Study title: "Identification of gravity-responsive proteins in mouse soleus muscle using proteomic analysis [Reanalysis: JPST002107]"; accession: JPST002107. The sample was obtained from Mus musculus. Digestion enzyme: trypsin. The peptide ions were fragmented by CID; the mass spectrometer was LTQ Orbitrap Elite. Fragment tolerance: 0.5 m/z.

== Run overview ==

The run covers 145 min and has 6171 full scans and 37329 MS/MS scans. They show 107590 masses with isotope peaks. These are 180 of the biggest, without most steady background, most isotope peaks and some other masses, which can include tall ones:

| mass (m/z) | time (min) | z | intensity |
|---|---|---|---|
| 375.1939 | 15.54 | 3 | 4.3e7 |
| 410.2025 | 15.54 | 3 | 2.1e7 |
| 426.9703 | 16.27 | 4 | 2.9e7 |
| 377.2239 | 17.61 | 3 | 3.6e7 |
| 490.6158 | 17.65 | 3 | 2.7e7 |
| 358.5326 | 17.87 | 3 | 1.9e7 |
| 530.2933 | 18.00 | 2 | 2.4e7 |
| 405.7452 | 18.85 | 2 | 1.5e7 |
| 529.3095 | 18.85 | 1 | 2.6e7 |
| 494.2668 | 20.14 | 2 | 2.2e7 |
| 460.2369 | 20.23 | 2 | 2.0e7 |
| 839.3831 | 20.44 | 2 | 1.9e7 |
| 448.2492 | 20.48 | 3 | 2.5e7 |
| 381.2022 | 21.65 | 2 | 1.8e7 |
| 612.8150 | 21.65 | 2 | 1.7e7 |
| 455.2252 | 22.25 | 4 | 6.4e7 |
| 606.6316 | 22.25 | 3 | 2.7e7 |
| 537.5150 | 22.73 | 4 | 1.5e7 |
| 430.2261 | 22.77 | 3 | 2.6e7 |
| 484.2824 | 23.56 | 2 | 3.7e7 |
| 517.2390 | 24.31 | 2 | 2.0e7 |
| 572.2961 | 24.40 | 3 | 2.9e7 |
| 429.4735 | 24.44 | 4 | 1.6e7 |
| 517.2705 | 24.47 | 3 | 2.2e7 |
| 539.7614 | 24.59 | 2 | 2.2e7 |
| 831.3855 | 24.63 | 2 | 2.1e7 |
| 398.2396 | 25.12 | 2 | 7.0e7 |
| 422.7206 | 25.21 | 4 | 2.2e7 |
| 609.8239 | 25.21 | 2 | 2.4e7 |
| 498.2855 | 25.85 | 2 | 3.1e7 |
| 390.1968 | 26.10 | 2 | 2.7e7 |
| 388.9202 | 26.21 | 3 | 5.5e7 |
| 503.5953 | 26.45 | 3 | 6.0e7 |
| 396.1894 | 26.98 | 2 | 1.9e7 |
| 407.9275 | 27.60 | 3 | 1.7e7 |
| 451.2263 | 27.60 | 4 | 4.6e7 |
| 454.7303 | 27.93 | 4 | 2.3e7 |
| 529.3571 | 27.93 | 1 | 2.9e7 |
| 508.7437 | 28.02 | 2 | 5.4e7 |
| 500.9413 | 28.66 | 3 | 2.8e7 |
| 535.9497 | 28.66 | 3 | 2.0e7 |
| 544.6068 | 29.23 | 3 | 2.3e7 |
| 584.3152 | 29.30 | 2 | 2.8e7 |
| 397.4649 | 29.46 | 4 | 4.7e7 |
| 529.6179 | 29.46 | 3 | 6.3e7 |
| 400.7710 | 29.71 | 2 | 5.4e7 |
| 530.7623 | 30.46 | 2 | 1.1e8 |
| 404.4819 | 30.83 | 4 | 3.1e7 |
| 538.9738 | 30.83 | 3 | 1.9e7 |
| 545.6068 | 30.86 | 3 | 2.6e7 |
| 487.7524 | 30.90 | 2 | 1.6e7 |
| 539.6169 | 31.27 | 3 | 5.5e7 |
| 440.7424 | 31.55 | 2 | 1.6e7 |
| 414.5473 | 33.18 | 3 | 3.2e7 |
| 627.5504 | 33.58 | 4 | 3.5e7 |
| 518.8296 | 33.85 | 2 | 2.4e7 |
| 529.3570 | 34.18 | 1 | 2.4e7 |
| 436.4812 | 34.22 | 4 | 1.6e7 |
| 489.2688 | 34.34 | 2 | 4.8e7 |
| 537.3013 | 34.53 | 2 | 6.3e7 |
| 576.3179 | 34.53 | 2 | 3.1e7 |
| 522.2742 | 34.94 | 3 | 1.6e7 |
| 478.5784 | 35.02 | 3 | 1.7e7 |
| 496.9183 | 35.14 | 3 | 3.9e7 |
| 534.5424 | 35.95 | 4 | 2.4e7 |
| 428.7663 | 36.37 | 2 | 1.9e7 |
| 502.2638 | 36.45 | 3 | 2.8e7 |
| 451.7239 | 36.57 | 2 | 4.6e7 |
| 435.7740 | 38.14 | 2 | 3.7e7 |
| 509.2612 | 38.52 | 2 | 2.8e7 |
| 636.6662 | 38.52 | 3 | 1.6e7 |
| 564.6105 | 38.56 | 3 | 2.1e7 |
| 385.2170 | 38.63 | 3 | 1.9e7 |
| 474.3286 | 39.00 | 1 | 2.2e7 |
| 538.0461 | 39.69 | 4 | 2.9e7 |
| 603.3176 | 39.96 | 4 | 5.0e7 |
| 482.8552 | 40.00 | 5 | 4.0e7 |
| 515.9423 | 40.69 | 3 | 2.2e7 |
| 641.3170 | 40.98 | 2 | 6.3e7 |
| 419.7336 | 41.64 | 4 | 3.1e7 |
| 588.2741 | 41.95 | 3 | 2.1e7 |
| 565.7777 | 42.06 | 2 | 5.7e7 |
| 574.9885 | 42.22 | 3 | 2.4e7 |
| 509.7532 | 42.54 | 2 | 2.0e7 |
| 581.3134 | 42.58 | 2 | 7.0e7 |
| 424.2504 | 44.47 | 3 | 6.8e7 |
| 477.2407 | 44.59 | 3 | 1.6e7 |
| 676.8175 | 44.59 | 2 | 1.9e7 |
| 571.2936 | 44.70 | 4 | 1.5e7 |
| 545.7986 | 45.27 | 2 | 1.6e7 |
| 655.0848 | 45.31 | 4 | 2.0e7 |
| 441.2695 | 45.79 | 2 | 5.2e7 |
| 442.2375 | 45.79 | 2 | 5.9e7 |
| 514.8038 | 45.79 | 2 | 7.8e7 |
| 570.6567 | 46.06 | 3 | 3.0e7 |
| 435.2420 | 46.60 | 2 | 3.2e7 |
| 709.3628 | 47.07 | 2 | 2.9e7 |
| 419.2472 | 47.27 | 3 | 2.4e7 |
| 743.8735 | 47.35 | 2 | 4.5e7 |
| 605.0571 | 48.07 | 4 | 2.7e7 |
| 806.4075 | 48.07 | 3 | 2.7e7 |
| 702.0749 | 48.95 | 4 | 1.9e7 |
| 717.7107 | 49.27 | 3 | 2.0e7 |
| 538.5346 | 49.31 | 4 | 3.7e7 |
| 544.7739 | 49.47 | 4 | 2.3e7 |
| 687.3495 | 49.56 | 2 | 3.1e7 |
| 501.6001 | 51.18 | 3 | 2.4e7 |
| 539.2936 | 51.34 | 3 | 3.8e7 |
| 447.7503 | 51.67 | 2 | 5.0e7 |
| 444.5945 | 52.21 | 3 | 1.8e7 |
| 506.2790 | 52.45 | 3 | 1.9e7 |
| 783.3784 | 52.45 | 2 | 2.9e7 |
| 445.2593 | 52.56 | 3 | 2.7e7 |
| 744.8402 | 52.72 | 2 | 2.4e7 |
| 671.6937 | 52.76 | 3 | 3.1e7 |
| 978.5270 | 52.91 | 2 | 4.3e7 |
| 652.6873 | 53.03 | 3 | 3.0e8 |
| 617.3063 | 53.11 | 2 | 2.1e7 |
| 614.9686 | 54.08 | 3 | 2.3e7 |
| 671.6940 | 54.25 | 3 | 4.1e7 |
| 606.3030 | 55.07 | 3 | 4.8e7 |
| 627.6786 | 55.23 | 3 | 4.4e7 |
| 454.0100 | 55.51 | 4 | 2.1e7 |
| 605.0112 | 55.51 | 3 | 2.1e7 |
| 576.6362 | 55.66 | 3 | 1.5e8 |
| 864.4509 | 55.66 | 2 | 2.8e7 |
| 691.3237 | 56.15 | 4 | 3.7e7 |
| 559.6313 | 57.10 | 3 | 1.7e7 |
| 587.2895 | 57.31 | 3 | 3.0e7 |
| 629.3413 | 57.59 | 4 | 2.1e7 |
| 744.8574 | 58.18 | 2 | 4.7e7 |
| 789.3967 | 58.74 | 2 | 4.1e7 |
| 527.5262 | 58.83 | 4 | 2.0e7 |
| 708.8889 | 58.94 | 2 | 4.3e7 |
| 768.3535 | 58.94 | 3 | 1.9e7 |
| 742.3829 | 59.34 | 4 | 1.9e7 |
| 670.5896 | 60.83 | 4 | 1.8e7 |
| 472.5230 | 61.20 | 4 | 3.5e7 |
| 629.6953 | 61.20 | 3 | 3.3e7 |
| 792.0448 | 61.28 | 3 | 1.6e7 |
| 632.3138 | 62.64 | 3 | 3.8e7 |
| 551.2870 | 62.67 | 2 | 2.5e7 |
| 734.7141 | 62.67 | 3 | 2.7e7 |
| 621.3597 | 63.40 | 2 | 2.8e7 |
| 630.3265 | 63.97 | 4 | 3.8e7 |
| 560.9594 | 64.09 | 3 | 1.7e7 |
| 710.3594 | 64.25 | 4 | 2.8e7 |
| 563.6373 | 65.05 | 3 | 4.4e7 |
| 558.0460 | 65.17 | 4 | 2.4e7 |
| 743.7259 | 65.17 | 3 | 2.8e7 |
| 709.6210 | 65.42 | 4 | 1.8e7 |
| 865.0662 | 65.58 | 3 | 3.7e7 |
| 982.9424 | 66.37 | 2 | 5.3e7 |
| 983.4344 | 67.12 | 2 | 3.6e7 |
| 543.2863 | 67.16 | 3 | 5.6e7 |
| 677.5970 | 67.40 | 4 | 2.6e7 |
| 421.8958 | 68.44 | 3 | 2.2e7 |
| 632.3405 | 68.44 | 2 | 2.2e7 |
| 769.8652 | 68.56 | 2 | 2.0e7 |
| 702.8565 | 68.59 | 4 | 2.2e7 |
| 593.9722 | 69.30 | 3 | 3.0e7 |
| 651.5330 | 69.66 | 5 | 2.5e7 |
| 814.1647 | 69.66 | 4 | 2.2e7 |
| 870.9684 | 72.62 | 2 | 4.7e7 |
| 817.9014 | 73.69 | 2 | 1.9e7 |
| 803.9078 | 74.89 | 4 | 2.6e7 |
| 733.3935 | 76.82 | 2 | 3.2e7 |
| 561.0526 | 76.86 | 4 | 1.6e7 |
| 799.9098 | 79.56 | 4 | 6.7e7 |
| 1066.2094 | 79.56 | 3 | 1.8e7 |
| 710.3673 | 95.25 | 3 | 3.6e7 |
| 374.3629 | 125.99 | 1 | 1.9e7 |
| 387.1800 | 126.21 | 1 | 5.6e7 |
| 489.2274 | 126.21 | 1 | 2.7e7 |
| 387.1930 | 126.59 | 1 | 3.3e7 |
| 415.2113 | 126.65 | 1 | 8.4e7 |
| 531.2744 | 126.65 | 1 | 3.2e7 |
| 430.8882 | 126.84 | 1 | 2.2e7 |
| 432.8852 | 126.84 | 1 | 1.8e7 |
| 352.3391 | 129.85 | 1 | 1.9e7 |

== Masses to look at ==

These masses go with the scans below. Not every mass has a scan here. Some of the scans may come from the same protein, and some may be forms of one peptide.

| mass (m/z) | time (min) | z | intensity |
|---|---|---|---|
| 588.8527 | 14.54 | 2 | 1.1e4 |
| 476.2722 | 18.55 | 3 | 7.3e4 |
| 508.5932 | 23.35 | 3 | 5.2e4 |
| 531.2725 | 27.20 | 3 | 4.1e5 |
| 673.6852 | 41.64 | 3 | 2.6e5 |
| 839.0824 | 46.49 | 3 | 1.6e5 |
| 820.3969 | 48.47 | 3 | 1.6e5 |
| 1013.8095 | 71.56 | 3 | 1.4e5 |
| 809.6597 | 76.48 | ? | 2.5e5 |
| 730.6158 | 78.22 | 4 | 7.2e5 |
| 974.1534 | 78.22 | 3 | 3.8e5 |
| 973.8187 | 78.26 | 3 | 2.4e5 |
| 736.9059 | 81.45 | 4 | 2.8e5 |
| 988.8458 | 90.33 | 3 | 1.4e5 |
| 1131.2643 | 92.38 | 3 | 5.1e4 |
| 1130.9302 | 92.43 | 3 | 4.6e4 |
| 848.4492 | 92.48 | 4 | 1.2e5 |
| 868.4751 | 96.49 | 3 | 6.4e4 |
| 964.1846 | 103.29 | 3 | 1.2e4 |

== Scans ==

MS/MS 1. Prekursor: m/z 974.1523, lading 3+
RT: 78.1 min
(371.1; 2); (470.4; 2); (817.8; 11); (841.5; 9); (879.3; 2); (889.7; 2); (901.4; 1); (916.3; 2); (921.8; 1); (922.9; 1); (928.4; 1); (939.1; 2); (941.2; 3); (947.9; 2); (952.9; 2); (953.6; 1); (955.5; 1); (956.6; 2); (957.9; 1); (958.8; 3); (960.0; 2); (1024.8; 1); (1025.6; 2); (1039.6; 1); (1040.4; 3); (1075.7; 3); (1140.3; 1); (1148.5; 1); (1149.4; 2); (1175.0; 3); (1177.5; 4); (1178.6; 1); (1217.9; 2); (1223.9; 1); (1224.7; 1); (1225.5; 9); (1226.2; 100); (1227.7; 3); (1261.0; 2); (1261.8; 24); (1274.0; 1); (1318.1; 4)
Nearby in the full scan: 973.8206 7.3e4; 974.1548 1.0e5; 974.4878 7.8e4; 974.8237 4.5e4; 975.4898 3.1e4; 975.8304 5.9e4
Interpreted peaks: 470.4 [b5] | 817.8 [y20+++] | 1177.5 [y19++] | 1225.5 [y20++] | 1318.1 [y22++]
Peptide: VGEIAPGFAYSEYEKEYEKEQALIR picked at isotope +1
Estimated confidence: fair, 75%
Other candidates: VGEIAPGFAYSEYEKEYEKEQ(deam)ALIR - speculative, 5%

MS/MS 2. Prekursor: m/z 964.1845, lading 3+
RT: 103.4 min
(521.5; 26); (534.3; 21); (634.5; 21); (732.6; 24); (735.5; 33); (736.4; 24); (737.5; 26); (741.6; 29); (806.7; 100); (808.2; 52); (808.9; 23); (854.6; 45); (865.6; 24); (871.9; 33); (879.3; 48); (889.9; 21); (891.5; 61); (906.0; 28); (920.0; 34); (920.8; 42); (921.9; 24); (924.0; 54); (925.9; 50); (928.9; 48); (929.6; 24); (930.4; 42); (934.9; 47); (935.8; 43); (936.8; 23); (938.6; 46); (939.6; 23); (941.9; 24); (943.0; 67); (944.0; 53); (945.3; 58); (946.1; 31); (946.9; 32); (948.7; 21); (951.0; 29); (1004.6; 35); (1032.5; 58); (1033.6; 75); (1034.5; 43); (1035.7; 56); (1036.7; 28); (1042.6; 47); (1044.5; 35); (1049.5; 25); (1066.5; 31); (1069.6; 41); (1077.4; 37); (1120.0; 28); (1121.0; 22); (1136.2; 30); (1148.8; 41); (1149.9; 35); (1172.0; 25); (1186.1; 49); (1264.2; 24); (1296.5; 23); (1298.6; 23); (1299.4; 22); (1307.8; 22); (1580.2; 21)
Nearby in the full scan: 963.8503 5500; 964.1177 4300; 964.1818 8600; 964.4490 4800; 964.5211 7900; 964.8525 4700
Interpreted peaks: 521.5 [y4] | 634.5 [y5] | 732.6 [b14-H2O++] | 735.5 [y6] | 737.5 [b7-NH3] | 741.6 [b14++] | 806.7 [y7] | 871.9 [b16++] | 920.0 [y16++ or y8] | 925.9 [y25+++] | 928.9 [b17++] | 938.6 [b9] | 939.6 [b9 isotope] | 1033.6 [y9] | 1034.5 [y9 isotope] | 1042.6 [b19++] | 1148.8 [y10] | 1149.9 [y10 isotope] | 1298.6 [b24++]
Peptide: DGKPLKDSPNIQTSFLDNIATLNIFK picked at isotope +1
Estimated confidence: good, 90%

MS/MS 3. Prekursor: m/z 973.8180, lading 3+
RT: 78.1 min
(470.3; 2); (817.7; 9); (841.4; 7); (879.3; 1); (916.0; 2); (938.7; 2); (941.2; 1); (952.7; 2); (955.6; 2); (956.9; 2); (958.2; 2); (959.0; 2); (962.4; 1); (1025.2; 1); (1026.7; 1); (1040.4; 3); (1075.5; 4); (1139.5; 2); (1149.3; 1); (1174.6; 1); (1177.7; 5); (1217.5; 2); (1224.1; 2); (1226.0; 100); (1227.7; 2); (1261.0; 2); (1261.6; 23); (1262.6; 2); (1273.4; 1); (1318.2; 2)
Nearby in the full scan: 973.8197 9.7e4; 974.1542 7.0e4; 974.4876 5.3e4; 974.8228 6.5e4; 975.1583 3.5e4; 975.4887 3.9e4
Interpreted peaks: 817.7 [y20+++] | 958.2 [y15++] | 1226.0 [y20++] | 1261.0 [y21++]
Peptide: VGEIAPGFAYSEYEKEYEKEQALIR
Estimated confidence: good, 90%

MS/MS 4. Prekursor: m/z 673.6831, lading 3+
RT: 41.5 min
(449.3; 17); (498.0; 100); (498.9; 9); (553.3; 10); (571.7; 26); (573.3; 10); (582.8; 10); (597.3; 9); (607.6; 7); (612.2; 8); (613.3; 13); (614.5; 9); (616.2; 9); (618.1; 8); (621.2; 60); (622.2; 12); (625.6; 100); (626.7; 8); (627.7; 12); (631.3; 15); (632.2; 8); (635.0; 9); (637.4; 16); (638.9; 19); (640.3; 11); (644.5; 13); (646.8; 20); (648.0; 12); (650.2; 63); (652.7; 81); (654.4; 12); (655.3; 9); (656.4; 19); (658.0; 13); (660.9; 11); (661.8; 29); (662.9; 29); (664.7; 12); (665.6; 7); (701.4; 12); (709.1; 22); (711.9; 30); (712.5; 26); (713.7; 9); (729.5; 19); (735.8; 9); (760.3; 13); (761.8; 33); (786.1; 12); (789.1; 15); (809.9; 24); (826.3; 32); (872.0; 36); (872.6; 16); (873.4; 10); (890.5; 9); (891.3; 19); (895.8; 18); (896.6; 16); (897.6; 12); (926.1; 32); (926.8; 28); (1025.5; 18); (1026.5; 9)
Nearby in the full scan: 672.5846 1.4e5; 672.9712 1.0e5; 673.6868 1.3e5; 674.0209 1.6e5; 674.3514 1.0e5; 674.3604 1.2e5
Interpreted peaks: 498.0 [y9++] | 597.3 [b6] | 650.2 [y18+++ or b13-H2O++] | 654.4 [b7] | 711.9 [y13++] | 761.8 [y14++] | 826.3 [y15++] | 890.5 [y16++] | 926.1 [y17++] | 1025.5 [b10] | 1026.5 [b10 isotope]
Peptide: APAEEVGIEEPPPTKVAER
Estimated confidence: firm, 99%

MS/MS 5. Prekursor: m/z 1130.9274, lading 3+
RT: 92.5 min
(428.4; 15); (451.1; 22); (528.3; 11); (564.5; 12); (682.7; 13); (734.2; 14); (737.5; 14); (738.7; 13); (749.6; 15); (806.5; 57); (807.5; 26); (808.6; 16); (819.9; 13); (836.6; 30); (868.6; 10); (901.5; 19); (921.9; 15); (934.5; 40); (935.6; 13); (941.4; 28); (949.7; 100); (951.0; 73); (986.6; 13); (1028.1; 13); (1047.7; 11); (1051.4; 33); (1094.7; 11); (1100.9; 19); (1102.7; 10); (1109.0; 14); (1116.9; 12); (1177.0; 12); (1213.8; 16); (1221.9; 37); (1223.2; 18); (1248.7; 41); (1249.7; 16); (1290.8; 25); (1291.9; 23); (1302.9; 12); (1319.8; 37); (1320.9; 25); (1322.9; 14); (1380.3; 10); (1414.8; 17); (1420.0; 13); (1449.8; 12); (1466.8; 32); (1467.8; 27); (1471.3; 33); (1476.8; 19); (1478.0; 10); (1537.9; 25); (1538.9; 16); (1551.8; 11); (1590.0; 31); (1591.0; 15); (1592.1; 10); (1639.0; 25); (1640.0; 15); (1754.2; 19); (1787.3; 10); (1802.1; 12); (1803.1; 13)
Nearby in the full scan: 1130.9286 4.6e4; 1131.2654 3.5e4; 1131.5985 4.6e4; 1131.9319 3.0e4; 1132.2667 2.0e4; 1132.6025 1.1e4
Interpreted peaks: 428.4 [b4] | 737.5 [b7] | 749.6 [y7] | 806.5 [y8] | 807.5 [y8 isotope] | 819.9 [y16++] | 836.6 [b8] | 901.5 [y17++] | 934.5 [y9] | 935.6 [y9 isotope] | 949.7 [b9] | 951.0 [y27+++] | 986.6 [y19++] | 1047.7 [y10] | 1051.4 [y20++] | 1109.0 [y21++] | 1221.9 [y23++] | 1248.7 [y12] | 1249.7 [y12 isotope] | 1290.8 [b12] | 1291.9 [b12 isotope] | 1319.8 [y13] | 1320.9 [y13 isotope] | 1420.0 [b13] | 1449.8 [y14-NH3] | 1466.8 [y14] | 1467.8 [y14 isotope] | 1471.3 [b28++] | 1476.8 [b14] | 1478.0 [b14 isotope] | 1537.9 [y15] | 1538.9 [y15 isotope] | 1590.0 [b15] | 1591.0 [b15 isotope] | 1639.0 [y16] | 1640.0 [y16 isotope]
Peptide: ASLRIPVVLPEDEGIYTAFASNIKGNAIC(cam)SGK
Estimated confidence: firm, 99%

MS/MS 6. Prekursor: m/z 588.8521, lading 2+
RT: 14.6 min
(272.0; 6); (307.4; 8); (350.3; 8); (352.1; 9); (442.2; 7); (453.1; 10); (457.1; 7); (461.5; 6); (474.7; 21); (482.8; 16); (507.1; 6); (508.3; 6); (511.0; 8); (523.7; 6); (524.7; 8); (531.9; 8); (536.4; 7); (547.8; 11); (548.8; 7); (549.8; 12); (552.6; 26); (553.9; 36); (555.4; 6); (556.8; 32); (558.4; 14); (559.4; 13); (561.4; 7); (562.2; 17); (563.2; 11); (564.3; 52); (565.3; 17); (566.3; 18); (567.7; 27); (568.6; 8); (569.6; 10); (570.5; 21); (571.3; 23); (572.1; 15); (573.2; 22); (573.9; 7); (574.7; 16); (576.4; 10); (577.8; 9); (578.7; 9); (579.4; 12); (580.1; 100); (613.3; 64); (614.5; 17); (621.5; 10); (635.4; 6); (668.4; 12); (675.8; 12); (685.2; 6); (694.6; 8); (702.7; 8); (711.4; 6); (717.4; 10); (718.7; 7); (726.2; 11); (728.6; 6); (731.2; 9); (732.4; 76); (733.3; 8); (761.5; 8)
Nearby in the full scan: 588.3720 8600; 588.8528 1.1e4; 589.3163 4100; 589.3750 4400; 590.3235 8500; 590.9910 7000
Interpreted peaks: 272.0 [y2] | 307.4 [y4++] | 350.3 [b3] | 482.8 [y7++] | 536.4 [a5] | 564.3 [b5] | 565.3 [b5 isotope] | 580.1 [p-H2O++] | 613.3 [y4] | 614.5 [y4 isotope] | 711.4 [y5-NH3] | 732.4 [b6-NH3] | 733.3 [b6-NH3 isotope]
Peptide: LVHVDK(cam)RPR
Estimated confidence: tentative, 50%

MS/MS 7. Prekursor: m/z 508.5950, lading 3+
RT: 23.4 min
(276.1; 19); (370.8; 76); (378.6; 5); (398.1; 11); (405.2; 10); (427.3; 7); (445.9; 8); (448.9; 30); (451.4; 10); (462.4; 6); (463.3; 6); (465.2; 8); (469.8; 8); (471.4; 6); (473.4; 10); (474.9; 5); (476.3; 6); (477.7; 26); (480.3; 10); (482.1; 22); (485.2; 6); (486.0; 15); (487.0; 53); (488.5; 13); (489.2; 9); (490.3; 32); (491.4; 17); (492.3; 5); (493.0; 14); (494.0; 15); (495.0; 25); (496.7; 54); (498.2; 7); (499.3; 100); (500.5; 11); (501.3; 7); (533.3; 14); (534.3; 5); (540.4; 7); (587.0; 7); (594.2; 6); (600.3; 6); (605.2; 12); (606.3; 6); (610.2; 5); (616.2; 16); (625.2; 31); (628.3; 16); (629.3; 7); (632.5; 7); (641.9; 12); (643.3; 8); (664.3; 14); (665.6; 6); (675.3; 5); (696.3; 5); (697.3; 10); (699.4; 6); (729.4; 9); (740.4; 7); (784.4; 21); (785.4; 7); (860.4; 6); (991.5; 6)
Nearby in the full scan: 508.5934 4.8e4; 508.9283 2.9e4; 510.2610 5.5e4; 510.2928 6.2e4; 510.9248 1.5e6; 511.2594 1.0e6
Interpreted peaks: 276.1 [y2] | 398.1 [y6++] | 405.2 [y3] | 448.9 [y7++] | 496.7 [b8++] | 499.3 [b4] | 533.3 [y4] | 534.3 [y4 isotope] | 600.3 [a5] | 625.2 [b10++] | 628.3 [b5] | 629.3 [b5 isotope] | 664.3 [y5] | 729.4 [b6] | 860.4 [b7] | 991.5 [b8]
Peptide: RITQETMMKETR
Estimated confidence: firm, 99%

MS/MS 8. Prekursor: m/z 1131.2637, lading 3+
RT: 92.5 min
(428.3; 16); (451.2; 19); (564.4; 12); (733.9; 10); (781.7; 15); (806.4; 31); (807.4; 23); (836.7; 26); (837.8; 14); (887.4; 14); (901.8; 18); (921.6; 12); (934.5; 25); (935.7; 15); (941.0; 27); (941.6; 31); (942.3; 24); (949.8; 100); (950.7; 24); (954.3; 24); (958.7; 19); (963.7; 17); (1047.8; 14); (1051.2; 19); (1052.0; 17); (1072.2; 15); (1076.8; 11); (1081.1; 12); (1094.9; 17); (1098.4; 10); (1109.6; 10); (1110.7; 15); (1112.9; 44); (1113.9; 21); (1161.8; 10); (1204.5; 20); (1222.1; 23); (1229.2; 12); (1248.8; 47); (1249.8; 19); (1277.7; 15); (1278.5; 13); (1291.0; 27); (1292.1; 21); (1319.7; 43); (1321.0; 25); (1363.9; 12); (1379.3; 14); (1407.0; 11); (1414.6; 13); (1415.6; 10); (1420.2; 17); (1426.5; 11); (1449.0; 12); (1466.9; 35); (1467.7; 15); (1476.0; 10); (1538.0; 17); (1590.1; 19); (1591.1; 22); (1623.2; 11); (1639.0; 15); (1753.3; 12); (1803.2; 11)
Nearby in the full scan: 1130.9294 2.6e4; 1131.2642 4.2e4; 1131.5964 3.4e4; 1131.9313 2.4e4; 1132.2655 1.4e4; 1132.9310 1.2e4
Interpreted peaks: 428.3 [b4] | 451.2 [y4] | 564.4 [y5] | 806.4 [y8] | 836.7 [b8] | 837.8 [b8 isotope] | 901.8 [y17++] | 934.5 [y9] | 949.8 [b9] | 950.7 [b9 isotope] | 954.3 [b18-H2O++] | 1047.8 [y10] | 1051.2 [y20++] | 1072.2 [b20++] | 1161.8 [y11] | 1229.2 [b23++] | 1248.8 [y12] | 1249.8 [y12 isotope] | 1291.0 [b12] | 1292.1 [b12 isotope] | 1319.7 [y13] | 1414.6 [b27++] | 1466.9 [y14] | 1467.7 [y14 isotope] | 1538.0 [y15] | 1590.1 [b15] | 1591.1 [b15 isotope] | 1623.2 [b31++] | 1639.0 [y16]
Peptide: ASLRIPVVLPEDEGIYTAFASNIKGNAIC(cam)SGK picked at isotope +1
Estimated confidence: speculative, 25%
Other candidates: ASLRIPVVLPEDEGIYTAFASN(deam)IKGNAIC(cam)SGK - speculative, 10%

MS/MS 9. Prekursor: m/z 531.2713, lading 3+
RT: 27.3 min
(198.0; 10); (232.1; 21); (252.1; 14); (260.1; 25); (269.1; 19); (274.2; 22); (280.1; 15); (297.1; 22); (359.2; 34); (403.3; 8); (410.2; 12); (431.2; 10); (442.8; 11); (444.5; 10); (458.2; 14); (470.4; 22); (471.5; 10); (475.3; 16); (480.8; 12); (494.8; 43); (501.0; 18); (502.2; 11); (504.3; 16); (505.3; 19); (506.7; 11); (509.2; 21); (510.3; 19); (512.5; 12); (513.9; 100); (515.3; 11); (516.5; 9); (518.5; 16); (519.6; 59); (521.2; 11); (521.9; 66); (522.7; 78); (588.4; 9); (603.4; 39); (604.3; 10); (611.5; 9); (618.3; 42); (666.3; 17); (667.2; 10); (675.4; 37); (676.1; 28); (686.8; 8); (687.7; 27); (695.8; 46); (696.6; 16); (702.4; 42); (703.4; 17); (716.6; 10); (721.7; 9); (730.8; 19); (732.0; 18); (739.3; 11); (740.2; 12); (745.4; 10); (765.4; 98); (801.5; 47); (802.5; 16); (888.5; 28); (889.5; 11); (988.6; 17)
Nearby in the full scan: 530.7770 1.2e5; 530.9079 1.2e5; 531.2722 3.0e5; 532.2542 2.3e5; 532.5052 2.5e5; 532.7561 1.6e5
Interpreted peaks: 260.1 [y2] | 458.2 [y4-NH3] | 475.3 [y4] | 494.8 [b8++] | 618.3 [y10++] | 988.6 [b8]
Peptide: EEVSWSK(carb)VESQLK
Estimated confidence: speculative, 25%

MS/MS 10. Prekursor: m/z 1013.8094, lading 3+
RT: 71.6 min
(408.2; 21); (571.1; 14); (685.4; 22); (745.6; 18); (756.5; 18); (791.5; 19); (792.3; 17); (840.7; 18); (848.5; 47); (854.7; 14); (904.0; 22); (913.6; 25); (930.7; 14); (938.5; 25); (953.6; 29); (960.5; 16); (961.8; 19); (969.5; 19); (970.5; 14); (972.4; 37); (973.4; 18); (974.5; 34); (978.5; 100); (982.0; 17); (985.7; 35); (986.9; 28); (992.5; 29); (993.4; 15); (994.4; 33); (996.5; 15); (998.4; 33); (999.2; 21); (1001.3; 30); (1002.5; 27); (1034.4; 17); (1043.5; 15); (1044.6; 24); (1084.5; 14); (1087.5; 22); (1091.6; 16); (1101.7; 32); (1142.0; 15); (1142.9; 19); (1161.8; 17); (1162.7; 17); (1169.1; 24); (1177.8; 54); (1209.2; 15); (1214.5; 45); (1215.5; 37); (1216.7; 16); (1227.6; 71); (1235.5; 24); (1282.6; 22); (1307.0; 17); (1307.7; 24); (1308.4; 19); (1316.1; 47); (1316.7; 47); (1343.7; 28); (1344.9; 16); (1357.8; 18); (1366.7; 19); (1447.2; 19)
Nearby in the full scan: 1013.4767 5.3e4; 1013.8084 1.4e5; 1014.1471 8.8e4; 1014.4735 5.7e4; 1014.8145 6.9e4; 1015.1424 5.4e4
Interpreted peaks: 408.2 [y3] | 685.4 [y5] | 756.5 [y6] | 848.5 [b15++] | 904.0 [b16-H2O++] | 953.6 [b8] | 960.5 [b17-H2O++] | 969.5 [b17++] | 972.4 [y8] | 973.4 [y8 isotope] | 1034.4 [b18++] | 1043.5 [y18++] | 1091.6 [b19++] | 1101.7 [y9] | 1177.8 [b21++] | 1214.5 [y10] | 1215.5 [y10 isotope] | 1282.6 [b11] | 1316.1 [b23++] | 1343.7 [y11] | 1344.9 [y11 isotope] | 1357.8 [b24-H2O++] | 1366.7 [b24++]
Peptide: LVC(cam)HENTVSLEVSNLELEDTANYTC(cam)K picked at isotope +1
Estimated confidence: good, 90%

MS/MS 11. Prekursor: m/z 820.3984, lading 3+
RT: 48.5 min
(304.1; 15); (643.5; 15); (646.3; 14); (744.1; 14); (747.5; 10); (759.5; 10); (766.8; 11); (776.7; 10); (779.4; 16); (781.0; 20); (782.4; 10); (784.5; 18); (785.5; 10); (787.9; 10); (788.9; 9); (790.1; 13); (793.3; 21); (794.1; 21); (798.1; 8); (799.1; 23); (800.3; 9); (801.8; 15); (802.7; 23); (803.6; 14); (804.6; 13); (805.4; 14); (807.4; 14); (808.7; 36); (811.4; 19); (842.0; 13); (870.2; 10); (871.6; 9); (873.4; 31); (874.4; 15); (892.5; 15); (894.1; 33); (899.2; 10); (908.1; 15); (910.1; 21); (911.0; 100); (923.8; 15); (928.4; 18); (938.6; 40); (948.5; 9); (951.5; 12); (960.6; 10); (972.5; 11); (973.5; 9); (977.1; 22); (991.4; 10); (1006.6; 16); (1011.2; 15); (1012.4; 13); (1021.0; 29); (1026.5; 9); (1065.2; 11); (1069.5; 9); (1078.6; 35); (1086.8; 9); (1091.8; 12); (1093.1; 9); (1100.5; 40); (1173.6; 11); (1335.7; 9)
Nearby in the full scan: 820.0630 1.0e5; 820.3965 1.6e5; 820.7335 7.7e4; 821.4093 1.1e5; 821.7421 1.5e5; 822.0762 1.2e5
Interpreted peaks: 304.1 [y2] | 646.3 [y5] | 759.5 [y6] | 801.8 [y14++] | 842.0 [b15-H2O++] | 870.2 [y15++] | 873.4 [y7] | 874.4 [y7 isotope] | 972.5 [y8] | 991.4 [y17++] | 1021.0 [b18++] | 1026.5 [b9-H2O] | 1065.2 [y18++] | 1069.5 [y9-NH3 or b19-H2O++] | 1078.6 [b19++] | 1100.5 [y19++] | 1173.6 [y10]
Peptide: C(cam)VAFN(deam)KHGEIESNVNLQVDER
Estimated confidence: tentative, 55%
Other candidates: C(cam)VAFNKHGEIESNVNLQVDER picked at isotope +1 - speculative, 25%; C(cam)VAFNKHGEIESNVN(deam)LQVDER - speculative, 5%

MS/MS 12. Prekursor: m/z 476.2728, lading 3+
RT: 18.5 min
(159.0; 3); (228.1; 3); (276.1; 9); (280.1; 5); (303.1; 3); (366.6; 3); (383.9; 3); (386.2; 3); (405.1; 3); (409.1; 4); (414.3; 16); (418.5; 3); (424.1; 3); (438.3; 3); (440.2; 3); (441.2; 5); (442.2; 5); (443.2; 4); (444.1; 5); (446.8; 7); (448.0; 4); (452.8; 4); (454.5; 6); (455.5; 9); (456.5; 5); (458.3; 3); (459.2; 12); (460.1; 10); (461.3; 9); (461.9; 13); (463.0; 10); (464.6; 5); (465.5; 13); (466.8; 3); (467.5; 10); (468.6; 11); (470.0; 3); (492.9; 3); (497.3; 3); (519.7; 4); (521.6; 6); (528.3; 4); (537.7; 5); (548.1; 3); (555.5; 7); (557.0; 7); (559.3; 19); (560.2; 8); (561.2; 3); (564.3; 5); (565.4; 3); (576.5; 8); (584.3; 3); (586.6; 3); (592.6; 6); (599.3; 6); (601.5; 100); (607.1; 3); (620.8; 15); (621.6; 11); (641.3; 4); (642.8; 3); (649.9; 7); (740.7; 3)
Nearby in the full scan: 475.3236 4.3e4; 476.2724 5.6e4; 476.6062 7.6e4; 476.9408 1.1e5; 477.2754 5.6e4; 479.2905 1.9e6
Interpreted peaks: 276.1 [y2] | 405.1 [y3] | 414.3 [y11+++] | 559.3 [y5] | 560.2 [y5 isotope] | 620.8 [y11++] | 641.3 [b6]
Peptide: SVK(cam)APTVKPGETR
Estimated confidence: speculative, 35%
Other candidates: (cam)-SVKAPTVKPGETR - speculative, 30%; SVKAPTVK(cam)PGETR - speculative, 5%

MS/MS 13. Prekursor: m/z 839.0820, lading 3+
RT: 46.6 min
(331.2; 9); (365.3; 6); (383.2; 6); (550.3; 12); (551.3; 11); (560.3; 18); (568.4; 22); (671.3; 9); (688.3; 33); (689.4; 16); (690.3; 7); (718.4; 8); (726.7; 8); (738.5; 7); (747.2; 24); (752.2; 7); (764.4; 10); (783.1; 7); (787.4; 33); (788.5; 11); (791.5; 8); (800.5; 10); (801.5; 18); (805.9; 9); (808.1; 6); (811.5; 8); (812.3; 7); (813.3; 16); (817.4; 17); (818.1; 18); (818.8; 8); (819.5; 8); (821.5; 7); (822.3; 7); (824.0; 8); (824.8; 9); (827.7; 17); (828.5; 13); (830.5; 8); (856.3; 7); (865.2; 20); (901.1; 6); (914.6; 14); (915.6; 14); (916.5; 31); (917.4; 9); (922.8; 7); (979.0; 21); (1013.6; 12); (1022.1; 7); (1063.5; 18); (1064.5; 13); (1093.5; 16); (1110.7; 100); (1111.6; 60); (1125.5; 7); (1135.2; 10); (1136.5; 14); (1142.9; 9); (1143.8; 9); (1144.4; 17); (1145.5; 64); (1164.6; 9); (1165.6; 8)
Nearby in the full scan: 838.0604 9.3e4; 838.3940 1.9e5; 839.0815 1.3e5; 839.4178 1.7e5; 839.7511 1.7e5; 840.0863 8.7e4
Interpreted peaks: 331.2 [y3] | 560.3 [y5] | 688.3 [y6] | 689.4 [y6 isotope] | 787.4 [y7] | 788.5 [y7 isotope] | 791.5 [b14-H2O++] | 800.5 [b7] | 865.2 [b15++] | 914.6 [b16++] | 915.6 [b8] | 916.5 [y8] | 917.4 [y8 isotope] | 1063.5 [y9] | 1064.5 [y9 isotope] | 1142.9 [b20++] | 1145.5 [y20++] | 1164.6 [y10] | 1165.6 [y10 isotope]
Peptide: IISTEKKDSGEYTFEVQNDVGR
Estimated confidence: firm, 99%

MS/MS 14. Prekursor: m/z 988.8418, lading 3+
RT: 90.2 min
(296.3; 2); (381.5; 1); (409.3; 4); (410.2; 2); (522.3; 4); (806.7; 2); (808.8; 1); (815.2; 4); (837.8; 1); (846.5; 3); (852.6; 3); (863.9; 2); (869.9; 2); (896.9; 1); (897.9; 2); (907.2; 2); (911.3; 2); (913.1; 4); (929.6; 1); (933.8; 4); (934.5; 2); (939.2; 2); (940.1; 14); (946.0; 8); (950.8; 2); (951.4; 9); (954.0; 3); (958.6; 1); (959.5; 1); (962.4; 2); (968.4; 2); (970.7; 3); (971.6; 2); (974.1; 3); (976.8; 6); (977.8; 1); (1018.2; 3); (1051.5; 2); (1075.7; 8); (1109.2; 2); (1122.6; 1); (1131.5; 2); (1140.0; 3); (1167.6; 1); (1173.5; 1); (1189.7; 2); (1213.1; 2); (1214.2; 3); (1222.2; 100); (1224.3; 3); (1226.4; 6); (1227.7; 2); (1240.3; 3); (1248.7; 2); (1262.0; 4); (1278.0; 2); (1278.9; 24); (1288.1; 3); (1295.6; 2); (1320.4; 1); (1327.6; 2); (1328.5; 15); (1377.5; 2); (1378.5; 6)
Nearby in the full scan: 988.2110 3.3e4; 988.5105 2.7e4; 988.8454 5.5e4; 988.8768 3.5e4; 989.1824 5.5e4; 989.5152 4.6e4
Against scan 5, this peptide measures about 426.26 Da lighter. Recurring here: that scan's y20++, y23++ and y27+++.
Interpreted peaks: 409.3 [b4] | 522.3 [b5] | 951.4 [y27+++] | 1051.5 [y20++] | 1213.1 [y23-H2O++] | 1222.2 [y23++] | 1278.9 [y24++] | 1328.5 [y25++]
Peptide: IPVVLPEDEGIYTAFASN(deam)IKGNAIC(cam)SGK
Estimated confidence: tentative, 60%

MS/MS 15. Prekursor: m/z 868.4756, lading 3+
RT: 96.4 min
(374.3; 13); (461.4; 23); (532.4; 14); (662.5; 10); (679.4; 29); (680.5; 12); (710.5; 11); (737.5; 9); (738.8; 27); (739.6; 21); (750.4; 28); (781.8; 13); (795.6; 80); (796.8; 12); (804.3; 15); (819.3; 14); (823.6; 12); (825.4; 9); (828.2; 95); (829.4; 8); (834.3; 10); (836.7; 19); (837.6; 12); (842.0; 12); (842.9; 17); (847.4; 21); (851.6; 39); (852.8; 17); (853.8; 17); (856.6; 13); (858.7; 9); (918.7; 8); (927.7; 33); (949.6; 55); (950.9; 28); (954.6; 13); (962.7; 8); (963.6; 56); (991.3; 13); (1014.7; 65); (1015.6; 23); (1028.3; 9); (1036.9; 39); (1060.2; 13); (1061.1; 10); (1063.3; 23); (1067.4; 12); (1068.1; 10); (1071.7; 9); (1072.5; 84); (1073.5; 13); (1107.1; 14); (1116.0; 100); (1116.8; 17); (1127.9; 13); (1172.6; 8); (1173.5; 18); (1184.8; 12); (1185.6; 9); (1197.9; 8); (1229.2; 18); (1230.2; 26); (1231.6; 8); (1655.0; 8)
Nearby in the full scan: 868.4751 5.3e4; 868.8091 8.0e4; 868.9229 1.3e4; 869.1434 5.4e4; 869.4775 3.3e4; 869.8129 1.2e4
Against scan 5, the neutral mass is about 787.36 Da lighter. Shared peaks include scan 5's b7, b8 and b9. Moved by the same mass: that scan's y12 to 461.4 (y4 here), y13 to 532.4 (y5 here), y14 to 679.4 (y6 here), y15 to 750.4 (y7 here), y16 to 851.6 (y8 here).
Interpreted peaks: 374.3 [y3] | 461.4 [y4] | 532.4 [y5] | 662.5 [y6-NH3] | 679.4 [y6] | 680.5 [y6 isotope] | 710.5 [b13++] | 737.5 [b7] | 750.4 [y7] | 795.6 [b15++] | 828.2 [y15++] | 836.7 [b8] | 837.6 [b8 isotope] | 851.6 [y8] | 852.8 [y8 isotope] | 918.7 [b17-H2O++] | 927.7 [b17++] | 949.6 [b9] | 962.7 [b18++] | 1014.7 [y9] | 1015.6 [y9 isotope] | 1036.9 [b19++] | 1063.3 [b20-H2O++] | 1072.5 [b20++] | 1116.0 [b21++] | 1172.6 [b22++] | 1184.8 [y11] | 1229.2 [b23++] | 1655.0 [y15]
Peptide: ASLRIPVVLPEDEGIYTAFASNIK
Estimated confidence: firm, 99%

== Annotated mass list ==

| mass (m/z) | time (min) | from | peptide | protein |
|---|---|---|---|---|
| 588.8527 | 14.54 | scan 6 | LVHVDK(cam)RPR (uncertain) | Ttn, if the peptide is right |
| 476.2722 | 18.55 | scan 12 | SVK(cam)APTVKPGETR (only a guess) | Ttn, if the peptide is right |
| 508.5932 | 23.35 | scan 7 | RITQETMMKETR | a variant or close relative of Ttn |
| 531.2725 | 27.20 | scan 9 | EEVSWSK(carb)VESQLK (only a guess) | Ttn, if the peptide is right |
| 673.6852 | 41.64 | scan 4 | APAEEVGIEEPPPTKVAER | Ttn |
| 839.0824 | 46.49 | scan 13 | IISTEKKDSGEYTFEVQNDVGR | Ttn |
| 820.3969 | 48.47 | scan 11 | C(cam)VAFN(deam)KHGEIESNVNLQVDER (uncertain) | Ttn |
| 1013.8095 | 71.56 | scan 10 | LVC(cam)HENTVSLEVSNLELEDTANYTC(cam)K picked at isotope +1 | Ttn |
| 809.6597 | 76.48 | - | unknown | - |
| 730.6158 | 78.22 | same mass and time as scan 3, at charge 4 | VGEIAPGFAYSEYEKEYEKEQALIR | Ttn |
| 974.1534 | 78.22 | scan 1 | VGEIAPGFAYSEYEKEYEKEQALIR picked at isotope +1 (uncertain) | Ttn |
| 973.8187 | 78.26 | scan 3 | VGEIAPGFAYSEYEKEYEKEQALIR | Ttn |
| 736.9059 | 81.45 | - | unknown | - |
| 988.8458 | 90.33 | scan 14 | IPVVLPEDEGIYTAFASN(deam)IKGNAIC(cam)SGK (uncertain) | Ttn, if the peptide is right |
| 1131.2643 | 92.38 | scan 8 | ASLRIPVVLPEDEGIYTAFASNIKGNAIC(cam)SGK picked at isotope +1 (only a guess) | Ttn, if the peptide is right |
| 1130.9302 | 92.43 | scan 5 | ASLRIPVVLPEDEGIYTAFASNIKGNAIC(cam)SGK | Ttn |
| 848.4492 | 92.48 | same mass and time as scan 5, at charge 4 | ASLRIPVVLPEDEGIYTAFASNIKGNAIC(cam)SGK | Ttn |
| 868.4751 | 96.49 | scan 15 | ASLRIPVVLPEDEGIYTAFASNIK | Ttn |
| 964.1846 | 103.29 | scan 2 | DGKPLKDSPNIQTSFLDNIATLNIFK picked at isotope +1 | Ttn |

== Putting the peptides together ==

- Scans 1, 2, 3, 4, 5, 7, 10, 11, 13 and 15: 9 peptides of Titin (Ttn, A2ASS6) or of its close relatives. Scans 6, 8, 9, 12 and 14 may belong here too.